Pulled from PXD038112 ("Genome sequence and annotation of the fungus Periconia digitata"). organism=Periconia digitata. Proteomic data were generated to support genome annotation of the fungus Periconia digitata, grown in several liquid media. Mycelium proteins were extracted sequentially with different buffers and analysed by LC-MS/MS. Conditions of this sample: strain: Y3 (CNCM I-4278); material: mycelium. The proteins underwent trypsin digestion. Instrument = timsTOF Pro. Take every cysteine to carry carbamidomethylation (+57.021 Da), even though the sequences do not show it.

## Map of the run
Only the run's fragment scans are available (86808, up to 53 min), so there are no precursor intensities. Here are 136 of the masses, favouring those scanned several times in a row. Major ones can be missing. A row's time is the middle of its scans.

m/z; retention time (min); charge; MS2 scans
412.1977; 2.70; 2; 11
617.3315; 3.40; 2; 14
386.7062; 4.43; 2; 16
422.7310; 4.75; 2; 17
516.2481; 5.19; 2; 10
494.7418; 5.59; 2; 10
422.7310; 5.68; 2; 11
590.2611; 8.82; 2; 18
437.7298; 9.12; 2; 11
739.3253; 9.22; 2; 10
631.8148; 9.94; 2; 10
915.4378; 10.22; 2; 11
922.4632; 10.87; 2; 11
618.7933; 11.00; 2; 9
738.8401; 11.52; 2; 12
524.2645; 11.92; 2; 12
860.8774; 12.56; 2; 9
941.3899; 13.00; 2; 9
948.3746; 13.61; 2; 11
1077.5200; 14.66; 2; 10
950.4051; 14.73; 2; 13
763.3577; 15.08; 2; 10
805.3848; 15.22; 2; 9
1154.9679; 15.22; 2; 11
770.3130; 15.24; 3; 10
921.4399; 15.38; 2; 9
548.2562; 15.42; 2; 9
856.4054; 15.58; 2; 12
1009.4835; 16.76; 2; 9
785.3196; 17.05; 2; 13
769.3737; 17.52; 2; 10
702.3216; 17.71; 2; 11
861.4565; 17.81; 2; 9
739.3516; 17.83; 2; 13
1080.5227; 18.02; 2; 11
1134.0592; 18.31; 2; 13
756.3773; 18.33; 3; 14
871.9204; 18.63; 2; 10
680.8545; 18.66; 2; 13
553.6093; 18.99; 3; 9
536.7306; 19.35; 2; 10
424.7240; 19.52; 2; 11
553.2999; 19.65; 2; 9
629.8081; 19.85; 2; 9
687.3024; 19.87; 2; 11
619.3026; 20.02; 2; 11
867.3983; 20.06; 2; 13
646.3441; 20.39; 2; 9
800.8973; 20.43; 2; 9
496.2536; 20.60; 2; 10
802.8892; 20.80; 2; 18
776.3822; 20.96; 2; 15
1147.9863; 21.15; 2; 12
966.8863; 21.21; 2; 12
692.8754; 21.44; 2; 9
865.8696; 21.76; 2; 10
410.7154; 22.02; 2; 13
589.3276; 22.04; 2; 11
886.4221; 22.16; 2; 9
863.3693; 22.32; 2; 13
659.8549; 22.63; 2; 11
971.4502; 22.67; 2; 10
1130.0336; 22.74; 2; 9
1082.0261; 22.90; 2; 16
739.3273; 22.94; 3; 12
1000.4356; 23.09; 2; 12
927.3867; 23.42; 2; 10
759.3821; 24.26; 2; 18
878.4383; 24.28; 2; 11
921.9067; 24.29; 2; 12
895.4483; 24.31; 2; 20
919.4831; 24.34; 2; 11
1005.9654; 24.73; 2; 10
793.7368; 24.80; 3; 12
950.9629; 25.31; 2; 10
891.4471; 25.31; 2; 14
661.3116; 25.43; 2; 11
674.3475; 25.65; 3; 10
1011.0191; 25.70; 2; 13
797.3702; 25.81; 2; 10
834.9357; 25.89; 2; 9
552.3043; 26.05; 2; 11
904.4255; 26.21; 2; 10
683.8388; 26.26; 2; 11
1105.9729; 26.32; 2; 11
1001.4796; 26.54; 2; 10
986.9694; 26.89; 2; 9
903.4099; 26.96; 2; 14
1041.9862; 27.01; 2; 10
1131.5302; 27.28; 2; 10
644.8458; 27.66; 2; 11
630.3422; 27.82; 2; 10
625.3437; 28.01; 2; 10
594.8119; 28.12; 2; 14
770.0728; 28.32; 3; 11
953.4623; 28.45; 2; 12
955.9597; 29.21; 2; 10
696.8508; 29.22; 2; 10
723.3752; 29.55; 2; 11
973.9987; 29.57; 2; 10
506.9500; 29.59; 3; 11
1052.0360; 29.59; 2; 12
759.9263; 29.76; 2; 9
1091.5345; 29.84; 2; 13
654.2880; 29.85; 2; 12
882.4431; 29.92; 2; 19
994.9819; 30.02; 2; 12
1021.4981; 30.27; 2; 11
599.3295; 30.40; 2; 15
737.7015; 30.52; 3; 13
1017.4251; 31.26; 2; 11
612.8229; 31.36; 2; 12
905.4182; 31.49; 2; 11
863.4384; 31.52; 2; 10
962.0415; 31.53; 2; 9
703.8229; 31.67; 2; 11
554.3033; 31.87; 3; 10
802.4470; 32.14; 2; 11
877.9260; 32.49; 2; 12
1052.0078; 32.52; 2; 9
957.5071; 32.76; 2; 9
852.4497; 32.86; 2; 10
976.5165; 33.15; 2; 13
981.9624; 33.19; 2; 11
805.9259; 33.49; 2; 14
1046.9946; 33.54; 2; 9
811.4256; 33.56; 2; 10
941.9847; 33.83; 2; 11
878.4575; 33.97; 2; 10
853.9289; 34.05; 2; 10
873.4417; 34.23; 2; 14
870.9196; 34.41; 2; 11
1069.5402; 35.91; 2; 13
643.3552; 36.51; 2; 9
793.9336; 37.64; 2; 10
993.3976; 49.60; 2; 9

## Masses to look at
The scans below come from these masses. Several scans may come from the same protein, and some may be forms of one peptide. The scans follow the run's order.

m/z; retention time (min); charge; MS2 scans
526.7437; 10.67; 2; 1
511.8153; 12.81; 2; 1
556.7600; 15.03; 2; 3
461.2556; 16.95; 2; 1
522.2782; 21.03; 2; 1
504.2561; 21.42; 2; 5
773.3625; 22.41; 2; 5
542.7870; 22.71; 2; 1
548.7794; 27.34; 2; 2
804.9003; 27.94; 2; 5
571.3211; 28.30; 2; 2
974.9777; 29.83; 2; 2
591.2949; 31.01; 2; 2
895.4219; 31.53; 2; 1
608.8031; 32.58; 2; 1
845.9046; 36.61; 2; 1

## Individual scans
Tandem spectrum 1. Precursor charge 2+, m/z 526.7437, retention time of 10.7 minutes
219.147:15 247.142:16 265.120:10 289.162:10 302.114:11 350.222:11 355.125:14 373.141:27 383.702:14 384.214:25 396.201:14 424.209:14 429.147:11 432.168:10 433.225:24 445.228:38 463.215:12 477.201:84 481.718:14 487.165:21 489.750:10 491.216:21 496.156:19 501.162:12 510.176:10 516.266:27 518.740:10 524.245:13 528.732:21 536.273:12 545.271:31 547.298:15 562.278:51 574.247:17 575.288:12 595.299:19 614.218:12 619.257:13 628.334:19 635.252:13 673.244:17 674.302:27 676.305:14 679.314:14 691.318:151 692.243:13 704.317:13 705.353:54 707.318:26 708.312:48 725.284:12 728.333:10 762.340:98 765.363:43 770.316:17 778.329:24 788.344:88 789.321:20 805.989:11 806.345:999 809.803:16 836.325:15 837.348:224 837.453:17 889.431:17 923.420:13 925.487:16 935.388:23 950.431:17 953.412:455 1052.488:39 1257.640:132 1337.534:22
Peptide: VFDEQDTAK
Chance of being right: 0.99
Competing matches: none in contention
Source protein: Eukaryotic translation initiation factor 3 subunit B (PRT1, A0A9W4XS54)
Fragment assignments: a2 at 219.15 | b2 at 247.14 | y5 at 562.28 | y6 at 691.32 | y7-NH3 at 789.32 | y7 at 806.35 | y8 at 953.41

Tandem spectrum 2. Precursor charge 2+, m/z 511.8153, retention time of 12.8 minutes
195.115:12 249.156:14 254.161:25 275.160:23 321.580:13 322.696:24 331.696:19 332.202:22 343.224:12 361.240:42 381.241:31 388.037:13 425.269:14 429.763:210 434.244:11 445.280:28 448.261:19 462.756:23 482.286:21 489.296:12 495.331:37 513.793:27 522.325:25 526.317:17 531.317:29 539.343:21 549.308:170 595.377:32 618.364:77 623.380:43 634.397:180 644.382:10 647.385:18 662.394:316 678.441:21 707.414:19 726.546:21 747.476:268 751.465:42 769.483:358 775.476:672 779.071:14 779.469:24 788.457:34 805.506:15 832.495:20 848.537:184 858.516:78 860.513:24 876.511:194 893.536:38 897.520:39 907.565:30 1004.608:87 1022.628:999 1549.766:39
Peptide: PRPPTLLTK
Chance of being right: 0.98
Competing matches: none in contention
Source protein: Eukaryotic translation initiation factor 3 subunit B (PRT1, A0A9W4XS54)
Fragment assignments: b2 at 254.16 | b5++ at 275.16 | b6-H2O++ at 322.70 | b6++ at 331.70 | y3 at 361.24 | b8-H2O++ at 429.76 | b4 at 448.26 | int. PPTLL at 522.33 | int. PTLLT at 526.32 | b5 at 549.31 | a6 at 634.40 | b6-H2O at 644.38 | b6 at 662.39 | y7-H2O at 751.47 | y7 at 769.48 | b7 at 775.48 | b8-H2O at 858.52 | b8 at 876.51 | y8-H2O at 907.57 | precursor at 1022.63

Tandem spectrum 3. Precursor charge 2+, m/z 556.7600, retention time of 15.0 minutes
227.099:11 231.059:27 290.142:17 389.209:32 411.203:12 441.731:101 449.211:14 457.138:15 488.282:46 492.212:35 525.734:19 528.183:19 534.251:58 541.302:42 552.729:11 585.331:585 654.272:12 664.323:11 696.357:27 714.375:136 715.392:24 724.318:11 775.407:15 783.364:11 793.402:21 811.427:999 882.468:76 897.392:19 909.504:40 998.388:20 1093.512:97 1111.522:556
Peptide: DDAPEPVVDR
Chance of being right: 0.99
Competing matches: none in contention
Source protein: Eukaryotic translation initiation factor 3 subunit B (PRT1, A0A9W4XS54)
Fragment assignments: int. PE at 227.10 | b2 at 231.06 | y2 at 290.14 | y3 at 389.21 | y8++ at 441.73 | y4 at 488.28 | b5 at 528.18 | y5 at 585.33 | y6-H2O at 696.36 | y6 at 714.38 | b7 at 724.32 | y7-H2O at 793.40 | y7 at 811.43 | y8 at 882.47

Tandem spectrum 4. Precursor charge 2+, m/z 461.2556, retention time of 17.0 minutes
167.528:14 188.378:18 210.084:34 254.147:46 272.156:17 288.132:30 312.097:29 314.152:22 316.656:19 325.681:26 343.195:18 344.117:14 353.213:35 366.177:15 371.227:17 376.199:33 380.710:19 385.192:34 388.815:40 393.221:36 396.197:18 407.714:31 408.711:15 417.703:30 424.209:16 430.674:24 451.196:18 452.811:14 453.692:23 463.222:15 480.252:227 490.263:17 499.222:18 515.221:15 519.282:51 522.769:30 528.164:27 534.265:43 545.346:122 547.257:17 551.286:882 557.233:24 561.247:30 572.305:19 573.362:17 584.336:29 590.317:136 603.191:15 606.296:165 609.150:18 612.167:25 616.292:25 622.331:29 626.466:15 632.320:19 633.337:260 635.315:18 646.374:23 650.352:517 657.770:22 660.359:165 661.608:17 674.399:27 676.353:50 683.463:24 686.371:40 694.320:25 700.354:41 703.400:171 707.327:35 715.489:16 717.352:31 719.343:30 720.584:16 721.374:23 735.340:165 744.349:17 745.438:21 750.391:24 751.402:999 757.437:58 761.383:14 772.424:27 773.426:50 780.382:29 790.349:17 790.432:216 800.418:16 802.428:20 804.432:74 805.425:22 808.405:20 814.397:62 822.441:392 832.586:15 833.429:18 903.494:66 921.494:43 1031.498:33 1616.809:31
Peptide: VATVASAFR
Chance of being right: 0.99
Competing matches: none in contention
Source protein: Eukaryotic translation initiation factor 3 subunit B (PRT1, A0A9W4XS54)
Fragment assignments: b3-H2O at 254.15 | b3 at 272.16 | y6++ at 325.68 | int. ATVA at 343.20 | b4-H2O at 353.21 | b4 at 371.23 | y3-NH3 at 376.20 | y3 at 393.22 | y4-NH3 at 463.22 | y4 at 480.25 | y5-NH3 at 534.27 | y5 at 551.29 | y6-NH3 at 633.34 | y6 at 650.35 | y7 at 751.40 | y8-H2O at 804.43 | y8-NH3 at 805.43 | y8 at 822.44

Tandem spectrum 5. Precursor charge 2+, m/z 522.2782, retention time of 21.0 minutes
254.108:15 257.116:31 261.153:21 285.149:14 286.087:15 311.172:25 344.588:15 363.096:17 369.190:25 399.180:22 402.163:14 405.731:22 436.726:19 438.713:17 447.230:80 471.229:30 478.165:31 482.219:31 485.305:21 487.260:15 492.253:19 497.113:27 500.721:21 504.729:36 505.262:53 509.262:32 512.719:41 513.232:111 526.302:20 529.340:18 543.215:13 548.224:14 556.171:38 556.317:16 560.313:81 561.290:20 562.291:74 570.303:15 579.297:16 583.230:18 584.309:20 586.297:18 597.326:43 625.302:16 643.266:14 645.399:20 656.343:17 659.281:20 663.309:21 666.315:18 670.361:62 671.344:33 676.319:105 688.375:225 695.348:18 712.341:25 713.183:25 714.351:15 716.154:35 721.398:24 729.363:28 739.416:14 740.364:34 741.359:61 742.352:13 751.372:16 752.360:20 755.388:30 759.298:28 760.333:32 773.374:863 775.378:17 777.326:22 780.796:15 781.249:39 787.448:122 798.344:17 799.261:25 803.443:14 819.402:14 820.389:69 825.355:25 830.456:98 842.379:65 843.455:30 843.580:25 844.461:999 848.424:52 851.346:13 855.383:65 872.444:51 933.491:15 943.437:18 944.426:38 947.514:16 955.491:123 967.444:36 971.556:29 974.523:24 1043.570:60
Peptide: AQGVQLWGGK
Chance of being right: 0.99
Competing matches: none in contention
Source protein: Eukaryotic translation initiation factor 3 subunit B (PRT1, A0A9W4XS54)
Fragment assignments: y3 at 261.15 | y4 at 447.23 | y5 at 560.31 | b6 at 597.33 | y6-NH3 at 671.34 | y6 at 688.38 | y7 at 787.45 | y8 at 844.46 | y9-NH3 at 955.49

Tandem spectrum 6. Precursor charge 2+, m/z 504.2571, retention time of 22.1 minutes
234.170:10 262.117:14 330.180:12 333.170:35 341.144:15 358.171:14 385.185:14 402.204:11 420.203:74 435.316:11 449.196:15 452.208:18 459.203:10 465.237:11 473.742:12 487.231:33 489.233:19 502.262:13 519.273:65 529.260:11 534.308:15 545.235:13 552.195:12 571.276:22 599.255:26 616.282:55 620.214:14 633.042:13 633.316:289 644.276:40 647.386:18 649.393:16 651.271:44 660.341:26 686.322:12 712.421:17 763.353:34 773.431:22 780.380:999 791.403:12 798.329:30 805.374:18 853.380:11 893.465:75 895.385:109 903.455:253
Peptide: NLFNVSDAK
Chance of being right: 0.99
Competing matches: none in contention
Source protein: Eukaryotic translation initiation factor 3 subunit B (PRT1, A0A9W4XS54)
Fragment assignments: int. FN at 262.12 | y3 at 333.17 | b3-NH3 at 358.17 | y4 at 420.20 | y5 at 519.27 | b5-NH3 at 571.28 | y6-NH3 at 616.28 | y6 at 633.32 | y7-NH3 at 763.35 | y7 at 780.38 | y8 at 893.47

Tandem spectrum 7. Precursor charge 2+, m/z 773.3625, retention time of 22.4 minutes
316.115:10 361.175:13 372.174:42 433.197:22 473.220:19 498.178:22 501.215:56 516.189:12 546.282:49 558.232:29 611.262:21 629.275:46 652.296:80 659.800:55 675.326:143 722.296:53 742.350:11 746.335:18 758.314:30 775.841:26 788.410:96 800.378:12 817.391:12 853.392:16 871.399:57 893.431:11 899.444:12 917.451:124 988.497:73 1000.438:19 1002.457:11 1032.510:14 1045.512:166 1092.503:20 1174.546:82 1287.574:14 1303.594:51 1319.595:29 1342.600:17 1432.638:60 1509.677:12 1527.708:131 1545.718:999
Peptide: LEEEGAEIELNDGK
Chance of being right: 0.99
Competing matches: none in contention
Source protein: Eukaryotic translation initiation factor 3 subunit B (PRT1, A0A9W4XS54)
Fragment assignments: b3 at 372.17 | y4 at 433.20 | a4 at 473.22 | b4 at 501.22 | y5 at 546.28 | b5 at 558.23 | b6-H2O at 611.26 | b6 at 629.28 | y12++ at 652.30 | y6 at 675.33 | b7 at 758.31 | y7 at 788.41 | b8-H2O at 853.39 | b8 at 871.40 | y8-H2O at 899.44 | y8 at 917.45 | y9 at 988.50 | b9 at 1000.44 | y10 at 1045.51 | y11 at 1174.55 | y12 at 1303.59 | b12 at 1342.60 | y13 at 1432.64 | precursor at 1545.72

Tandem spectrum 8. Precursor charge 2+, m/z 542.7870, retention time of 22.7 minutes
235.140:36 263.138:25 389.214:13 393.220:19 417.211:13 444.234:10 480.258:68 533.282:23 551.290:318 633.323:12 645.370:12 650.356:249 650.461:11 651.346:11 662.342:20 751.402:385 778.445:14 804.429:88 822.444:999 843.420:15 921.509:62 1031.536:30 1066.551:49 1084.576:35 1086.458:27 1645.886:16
Against scan 4, the neutral mass is about 163.06 Da heavier. The peaks in common include scan 4's y3, y4, y5, y6, y7 and y8.
Peptide: YVATVASAFR
Chance of being right: 0.99
Competing matches: none in contention
Source protein: Eukaryotic translation initiation factor 3 subunit B (PRT1, A0A9W4XS54)
Fragment assignments: a2 at 235.14 | b2 at 263.14 | y3 at 393.22 | b4-H2O at 417.21 | y4 at 480.26 | y5-H2O at 533.28 | y5 at 551.29 | y6-NH3 at 633.32 | y6 at 650.36 | y7 at 751.40 | y8-H2O at 804.43 | y8 at 822.44 | y9 at 921.51 | precursor at 1084.58

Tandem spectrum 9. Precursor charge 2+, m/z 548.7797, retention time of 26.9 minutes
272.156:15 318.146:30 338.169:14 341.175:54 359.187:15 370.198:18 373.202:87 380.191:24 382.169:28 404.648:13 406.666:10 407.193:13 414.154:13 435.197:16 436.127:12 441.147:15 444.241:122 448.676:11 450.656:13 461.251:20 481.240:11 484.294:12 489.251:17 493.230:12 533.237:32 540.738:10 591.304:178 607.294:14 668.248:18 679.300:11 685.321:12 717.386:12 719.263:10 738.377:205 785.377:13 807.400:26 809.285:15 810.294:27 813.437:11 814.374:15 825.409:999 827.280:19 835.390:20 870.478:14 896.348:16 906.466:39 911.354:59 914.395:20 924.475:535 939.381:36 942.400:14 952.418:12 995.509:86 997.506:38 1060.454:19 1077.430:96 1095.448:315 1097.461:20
Peptide: TAVSFFAPEK
Chance of being right: 0.99
Competing matches: none in contention
Source protein: Eukaryotic translation initiation factor 3 subunit B (PRT1, A0A9W4XS54)
Fragment assignments: b3 at 272.16 | b4-H2O at 341.18 | b4 at 359.19 | y3 at 373.20 | int. SFF at 382.17 | y4 at 444.24 | int. VSFF at 481.24 | y9-H2O++ at 489.25 | y5 at 591.30 | y6 at 738.38 | y7-H2O at 807.40 | y7 at 825.41 | y8-H2O at 906.47 | y8 at 924.48 | y9 at 995.51

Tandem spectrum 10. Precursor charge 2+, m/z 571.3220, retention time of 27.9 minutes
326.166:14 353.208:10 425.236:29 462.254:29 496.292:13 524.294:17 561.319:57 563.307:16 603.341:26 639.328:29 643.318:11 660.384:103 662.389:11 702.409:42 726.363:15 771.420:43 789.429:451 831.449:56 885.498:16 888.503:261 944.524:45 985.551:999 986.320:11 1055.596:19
Peptide: GVPVEVVDSIK
Chance of being right: 0.99
Competing matches: none in contention
Source protein: Eukaryotic translation initiation factor 3 subunit B (PRT1, A0A9W4XS54)
Fragment assignments: int. PVE at 326.17 | int. VPVE at 425.24 | y4 at 462.25 | y5 at 561.32 | b6-H2O at 563.31 | int. PVEVVD at 639.33 | y6 at 660.38 | b7-H2O at 662.39 | y7-H2O at 771.42 | y7 at 789.43 | y8 at 888.50 | y9 at 985.55

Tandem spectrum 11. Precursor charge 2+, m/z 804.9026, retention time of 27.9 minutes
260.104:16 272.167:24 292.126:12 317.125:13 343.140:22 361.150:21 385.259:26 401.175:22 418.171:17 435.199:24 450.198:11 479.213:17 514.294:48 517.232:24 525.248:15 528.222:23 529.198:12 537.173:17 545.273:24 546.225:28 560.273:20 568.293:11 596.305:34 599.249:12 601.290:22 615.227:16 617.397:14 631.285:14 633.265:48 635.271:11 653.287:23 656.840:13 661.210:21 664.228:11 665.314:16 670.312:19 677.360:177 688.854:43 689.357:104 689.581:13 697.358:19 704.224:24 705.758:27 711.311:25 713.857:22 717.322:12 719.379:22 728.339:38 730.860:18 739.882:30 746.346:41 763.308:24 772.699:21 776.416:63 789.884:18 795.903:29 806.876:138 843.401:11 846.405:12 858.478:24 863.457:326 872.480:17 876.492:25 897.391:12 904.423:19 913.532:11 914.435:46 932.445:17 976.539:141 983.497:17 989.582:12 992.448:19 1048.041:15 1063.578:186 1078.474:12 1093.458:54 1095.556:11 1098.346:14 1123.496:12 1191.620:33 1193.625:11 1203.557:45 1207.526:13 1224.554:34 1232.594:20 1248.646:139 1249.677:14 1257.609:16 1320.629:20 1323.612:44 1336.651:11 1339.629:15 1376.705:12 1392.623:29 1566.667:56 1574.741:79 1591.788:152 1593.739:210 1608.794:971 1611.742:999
Peptide: MTQGQSISVYELPR
Chance of being right: 0.99
Competing matches: none in contention
Source protein: Eukaryotic translation initiation factor 3 subunit B (PRT1, A0A9W4XS54)
Fragment assignments: y2 at 272.17 | b3-H2O at 343.14 | b3 at 361.15 | y3 at 385.26 | int. QGQS at 401.18 | b4 at 418.17 | int. SVYE at 479.21 | y4 at 514.29 | b5-H2O at 528.22 | b5-NH3 at 529.20 | b5 at 546.23 | b6 at 633.27 | y5 at 677.36 | y12++ at 688.85 | b7-H2O at 728.34 | y13-NH3++ at 730.86 | b7 at 746.35 | y6 at 776.42 | precursor-H2O++ at 795.90 | y7 at 863.46 | b9-H2O at 914.44 | b9 at 932.45 | y8 at 976.54 | y9 at 1063.58 | b10-NH3 at 1078.47 | y10 at 1191.62 | b11-NH3 at 1207.53 | b11 at 1224.55 | y11 at 1248.65 | b12-NH3 at 1320.63 | y12 at 1376.71 | precursor at 1608.79

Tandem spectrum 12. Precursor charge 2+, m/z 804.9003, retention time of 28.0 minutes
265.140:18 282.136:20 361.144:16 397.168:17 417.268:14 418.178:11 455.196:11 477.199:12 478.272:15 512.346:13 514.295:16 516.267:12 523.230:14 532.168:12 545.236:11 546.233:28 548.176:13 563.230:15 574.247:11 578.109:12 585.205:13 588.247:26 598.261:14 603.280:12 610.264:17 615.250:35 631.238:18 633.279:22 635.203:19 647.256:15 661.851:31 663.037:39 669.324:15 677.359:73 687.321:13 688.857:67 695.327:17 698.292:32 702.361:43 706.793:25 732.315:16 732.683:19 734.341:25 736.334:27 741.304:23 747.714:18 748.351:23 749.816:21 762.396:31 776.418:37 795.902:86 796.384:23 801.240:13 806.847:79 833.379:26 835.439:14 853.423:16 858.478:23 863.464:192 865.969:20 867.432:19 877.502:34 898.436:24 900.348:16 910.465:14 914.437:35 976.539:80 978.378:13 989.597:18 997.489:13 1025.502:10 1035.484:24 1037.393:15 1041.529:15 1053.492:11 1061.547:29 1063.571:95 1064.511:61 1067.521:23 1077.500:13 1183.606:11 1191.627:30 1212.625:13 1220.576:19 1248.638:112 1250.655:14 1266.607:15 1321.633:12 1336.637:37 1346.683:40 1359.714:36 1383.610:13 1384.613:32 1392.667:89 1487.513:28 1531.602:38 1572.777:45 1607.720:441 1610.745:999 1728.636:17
Same precursor as scan 11 and at about the same time. The peaks in common include scan 11's y5, y6, y7, y8, y9, y10, y11 and y12++.
Peptide: MTQGQSISVYELPR
Chance of being right: 0.99
Competing matches: none in contention
Source protein: Eukaryotic translation initiation factor 3 subunit B (PRT1, A0A9W4XS54)
Fragment assignments: b4 at 418.18 | y4 at 514.30 | b5 at 546.23 | b6-H2O at 615.25 | y5 at 677.36 | y12++ at 688.86 | y6 at 776.42 | precursor-H2O++ at 795.90 | precursor-NH3++ at 796.38 | b8 at 833.38 | y7 at 863.46 | b9-H2O at 914.44 | y8 at 976.54 | y9 at 1063.57 | b10-H2O at 1077.50 | y10 at 1191.63 | y11 at 1248.64

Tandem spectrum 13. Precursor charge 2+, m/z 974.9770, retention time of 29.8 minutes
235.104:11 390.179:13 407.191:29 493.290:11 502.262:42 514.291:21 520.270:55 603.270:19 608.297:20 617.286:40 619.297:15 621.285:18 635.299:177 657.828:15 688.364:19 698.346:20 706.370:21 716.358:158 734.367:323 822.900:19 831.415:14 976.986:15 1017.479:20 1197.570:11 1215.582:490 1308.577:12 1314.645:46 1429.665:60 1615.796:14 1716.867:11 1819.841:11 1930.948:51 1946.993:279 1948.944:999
Peptide: SFATLDVPTSTDAEGNPVK
Chance of being right: 0.90
Competing matches: none in contention
Source protein: Eukaryotic translation initiation factor 3 subunit B (PRT1, A0A9W4XS54)
Fragment assignments: b2 at 235.10 | b4 at 407.19 | b5-H2O at 502.26 | y5 at 514.29 | b5 at 520.27 | y12++ at 608.30 | b6-H2O at 617.29 | b6 at 635.30 | y13++ at 657.83 | a7 at 706.37 | b7-H2O at 716.36 | b7 at 734.37 | b8 at 831.42 | y10 at 1017.48 | y12-H2O at 1197.57 | y12 at 1215.58 | y13 at 1314.65 | y14 at 1429.67 | precursor at 1948.94

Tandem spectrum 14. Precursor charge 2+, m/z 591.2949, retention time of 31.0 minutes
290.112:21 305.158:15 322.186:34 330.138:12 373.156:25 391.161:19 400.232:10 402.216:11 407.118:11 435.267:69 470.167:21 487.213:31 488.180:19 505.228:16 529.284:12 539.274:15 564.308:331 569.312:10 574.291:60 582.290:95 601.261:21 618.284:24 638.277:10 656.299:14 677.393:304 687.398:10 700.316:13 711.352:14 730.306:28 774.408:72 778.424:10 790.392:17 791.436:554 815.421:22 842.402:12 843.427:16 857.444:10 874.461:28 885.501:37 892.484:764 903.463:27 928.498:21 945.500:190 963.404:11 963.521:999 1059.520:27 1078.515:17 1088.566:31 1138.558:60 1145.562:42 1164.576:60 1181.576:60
Peptide: SMATNLEIFR
Chance of being right: 0.99
Competing matches: none in contention
Source protein: Eukaryotic translation initiation factor 3 subunit B (PRT1, A0A9W4XS54)
Fragment assignments: b3 at 290.11 | y2-NH3 at 305.16 | y2 at 322.19 | b4-H2O at 373.16 | b4 at 391.16 | y3 at 435.27 | b5-NH3 at 488.18 | y9-NH3++ at 539.27 | y4 at 564.31 | precursor-H2O++ at 582.29 | b6-NH3 at 601.26 | b6 at 618.28 | y5 at 677.39 | b7-NH3 at 730.31 | y6-NH3 at 774.41 | y6 at 791.44 | b8-H2O at 842.40 | y7-H2O at 874.46 | y7 at 892.48 | y8-H2O at 945.50 | y8 at 963.52

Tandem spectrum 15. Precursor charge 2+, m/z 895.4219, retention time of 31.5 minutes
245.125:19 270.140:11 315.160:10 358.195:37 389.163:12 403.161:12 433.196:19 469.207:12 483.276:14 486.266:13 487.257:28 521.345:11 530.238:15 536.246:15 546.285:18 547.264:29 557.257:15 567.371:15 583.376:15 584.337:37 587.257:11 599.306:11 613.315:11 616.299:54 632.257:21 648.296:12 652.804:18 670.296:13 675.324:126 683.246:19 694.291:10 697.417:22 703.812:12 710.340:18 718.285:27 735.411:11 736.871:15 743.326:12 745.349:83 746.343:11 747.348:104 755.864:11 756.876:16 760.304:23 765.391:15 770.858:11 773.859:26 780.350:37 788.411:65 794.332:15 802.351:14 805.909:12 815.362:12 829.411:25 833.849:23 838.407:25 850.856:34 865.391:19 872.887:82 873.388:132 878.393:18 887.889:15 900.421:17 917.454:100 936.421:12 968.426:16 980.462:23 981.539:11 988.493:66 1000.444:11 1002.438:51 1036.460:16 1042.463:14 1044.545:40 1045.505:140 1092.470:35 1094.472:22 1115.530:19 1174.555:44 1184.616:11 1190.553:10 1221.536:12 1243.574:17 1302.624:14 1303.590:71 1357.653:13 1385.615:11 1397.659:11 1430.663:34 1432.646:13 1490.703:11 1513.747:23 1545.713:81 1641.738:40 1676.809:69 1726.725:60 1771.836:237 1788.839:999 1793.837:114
Compared with scan 7, the neutral mass is about 244.12 Da heavier. The peaks in common include scan 7's y6, y7, y8, y9, y10, y11, y12 and y13. Shifted by that mass: that scan's b3 to 616.30 (b5 here), b4 to 745.35 (b6 here), b5 to 802.35 (b7 here), b6 to 873.39 (b8 here), b7 to 1002.44 (b9 here).
Peptide: LMLEEEGAEIELNDGK
Chance of being right: 0.99
Competing matches: none in contention
Source protein: Eukaryotic translation initiation factor 3 subunit B (PRT1, A0A9W4XS54)
Fragment assignments: y4 at 433.20 | b4 at 487.26 | y5 at 546.29 | b5 at 616.30 | y6 at 675.32 | b6 at 745.35 | y7 at 788.41 | b7 at 802.35 | b8 at 873.39 | y8-NH3 at 900.42 | y8 at 917.45 | y9 at 988.49 | b9 at 1002.44 | y10 at 1045.51 | b10 at 1115.53 | y11 at 1174.56 | y12 at 1303.59 | b12 at 1357.65 | y13 at 1432.65 | y14 at 1545.71

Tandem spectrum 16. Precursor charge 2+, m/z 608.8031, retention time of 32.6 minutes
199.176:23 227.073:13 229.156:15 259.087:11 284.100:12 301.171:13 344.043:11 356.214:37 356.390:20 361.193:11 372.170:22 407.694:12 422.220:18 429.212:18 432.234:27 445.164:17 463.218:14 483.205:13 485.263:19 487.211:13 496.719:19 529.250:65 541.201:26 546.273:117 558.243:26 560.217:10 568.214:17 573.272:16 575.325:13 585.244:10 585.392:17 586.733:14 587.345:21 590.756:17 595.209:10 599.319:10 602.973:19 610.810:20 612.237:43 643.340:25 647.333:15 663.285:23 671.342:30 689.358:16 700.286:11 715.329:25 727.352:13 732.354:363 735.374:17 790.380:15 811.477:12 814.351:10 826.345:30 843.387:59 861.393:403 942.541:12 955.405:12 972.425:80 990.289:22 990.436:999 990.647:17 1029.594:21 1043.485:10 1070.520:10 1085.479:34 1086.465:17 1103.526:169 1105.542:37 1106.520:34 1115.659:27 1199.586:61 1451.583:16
Peptide: LLEEWNAWR
Chance of being right: 0.99
Competing matches: none in contention
Source protein: Eukaryotic translation initiation factor 3 subunit B (PRT1, A0A9W4XS54)
Fragment assignments: a2 at 199.18 | b3 at 356.21 | y2 at 361.19 | y3 at 432.23 | b4 at 485.26 | y7-NH3++ at 487.21 | y4-NH3 at 529.25 | y4 at 546.27 | int. WNAW at 558.24 | a5 at 643.34 | b5 at 671.34 | y5-NH3 at 715.33 | y5 at 732.35 | y6-H2O at 843.39 | y6 at 861.39 | y7-H2O at 972.43 | y7 at 990.44 | y8 at 1103.53

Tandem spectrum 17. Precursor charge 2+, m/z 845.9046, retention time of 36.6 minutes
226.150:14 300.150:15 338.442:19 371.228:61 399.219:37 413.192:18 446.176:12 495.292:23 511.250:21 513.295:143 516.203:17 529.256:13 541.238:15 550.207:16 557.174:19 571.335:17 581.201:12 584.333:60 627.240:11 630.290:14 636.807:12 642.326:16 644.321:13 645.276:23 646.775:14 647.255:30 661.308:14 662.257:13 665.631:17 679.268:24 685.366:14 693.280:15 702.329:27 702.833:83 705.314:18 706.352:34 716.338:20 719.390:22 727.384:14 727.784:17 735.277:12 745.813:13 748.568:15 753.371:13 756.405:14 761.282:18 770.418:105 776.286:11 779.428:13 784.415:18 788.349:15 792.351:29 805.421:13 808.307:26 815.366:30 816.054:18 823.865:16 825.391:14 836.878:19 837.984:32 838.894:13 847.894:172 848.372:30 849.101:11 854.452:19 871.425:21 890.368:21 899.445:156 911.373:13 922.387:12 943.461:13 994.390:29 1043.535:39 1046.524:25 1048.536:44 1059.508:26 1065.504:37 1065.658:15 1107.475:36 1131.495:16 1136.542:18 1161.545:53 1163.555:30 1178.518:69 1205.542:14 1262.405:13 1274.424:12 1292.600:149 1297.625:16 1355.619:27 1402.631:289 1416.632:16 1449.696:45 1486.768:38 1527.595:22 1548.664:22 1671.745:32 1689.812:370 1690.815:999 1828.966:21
Peptide: IEGVMDFEWAPATPK
Chance of being right: 0.99
Competing matches: none in contention
Source protein: Eukaryotic translation initiation factor 3 subunit B (PRT1, A0A9W4XS54)
Fragment assignments: b3 at 300.15 | a4 at 371.23 | b4 at 399.22 | y5-H2O at 495.29 | y5 at 513.30 | y6 at 584.33 | b6 at 645.28 | y13-NH3++ at 716.34 | y7-NH3 at 753.37 | y7 at 770.42 | b7 at 792.35 | y8 at 899.45 | y9 at 1046.52 | b9 at 1107.48 | y10 at 1161.55 | b10 at 1178.52 | y11 at 1292.60

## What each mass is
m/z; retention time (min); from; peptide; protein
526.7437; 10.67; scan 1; VFDEQDTAK; PRT1
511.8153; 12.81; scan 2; PRPPTLLTK; PRT1
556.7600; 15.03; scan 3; DDAPEPVVDR; PRT1
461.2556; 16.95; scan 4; VATVASAFR; PRT1
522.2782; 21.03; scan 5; AQGVQLWGGK; PRT1
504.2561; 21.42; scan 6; NLFNVSDAK; PRT1
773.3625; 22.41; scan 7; LEEEGAEIELNDGK; PRT1
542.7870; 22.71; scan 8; YVATVASAFR; PRT1
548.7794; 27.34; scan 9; TAVSFFAPEK; PRT1
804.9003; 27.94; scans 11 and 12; MTQGQSISVYELPR; PRT1
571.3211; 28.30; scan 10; GVPVEVVDSIK; PRT1
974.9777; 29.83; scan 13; SFATLDVPTSTDAEGNPVK; PRT1
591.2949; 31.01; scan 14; SMATNLEIFR; PRT1
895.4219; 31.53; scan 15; LMLEEEGAEIELNDGK; PRT1
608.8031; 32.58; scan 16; LLEEWNAWR; PRT1
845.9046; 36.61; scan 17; IEGVMDFEWAPATPK; PRT1

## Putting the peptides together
- Scans 1, 2, 3, 4, 5, 6, 7, 8, 9, 10, 11, 12, 13, 14, 15, 16 and 17: 16 peptides of Eukaryotic translation initiation factor 3 subunit B (PRT1, A0A9W4XS54). These scans cover residues 182-191, 213-222, 288-306, 326-339, 350-364, 404-412, 435-444, 449-459, 492-501, 593-602, 634-642, 658-666, 681-689 and 694-709 of its 737 residues.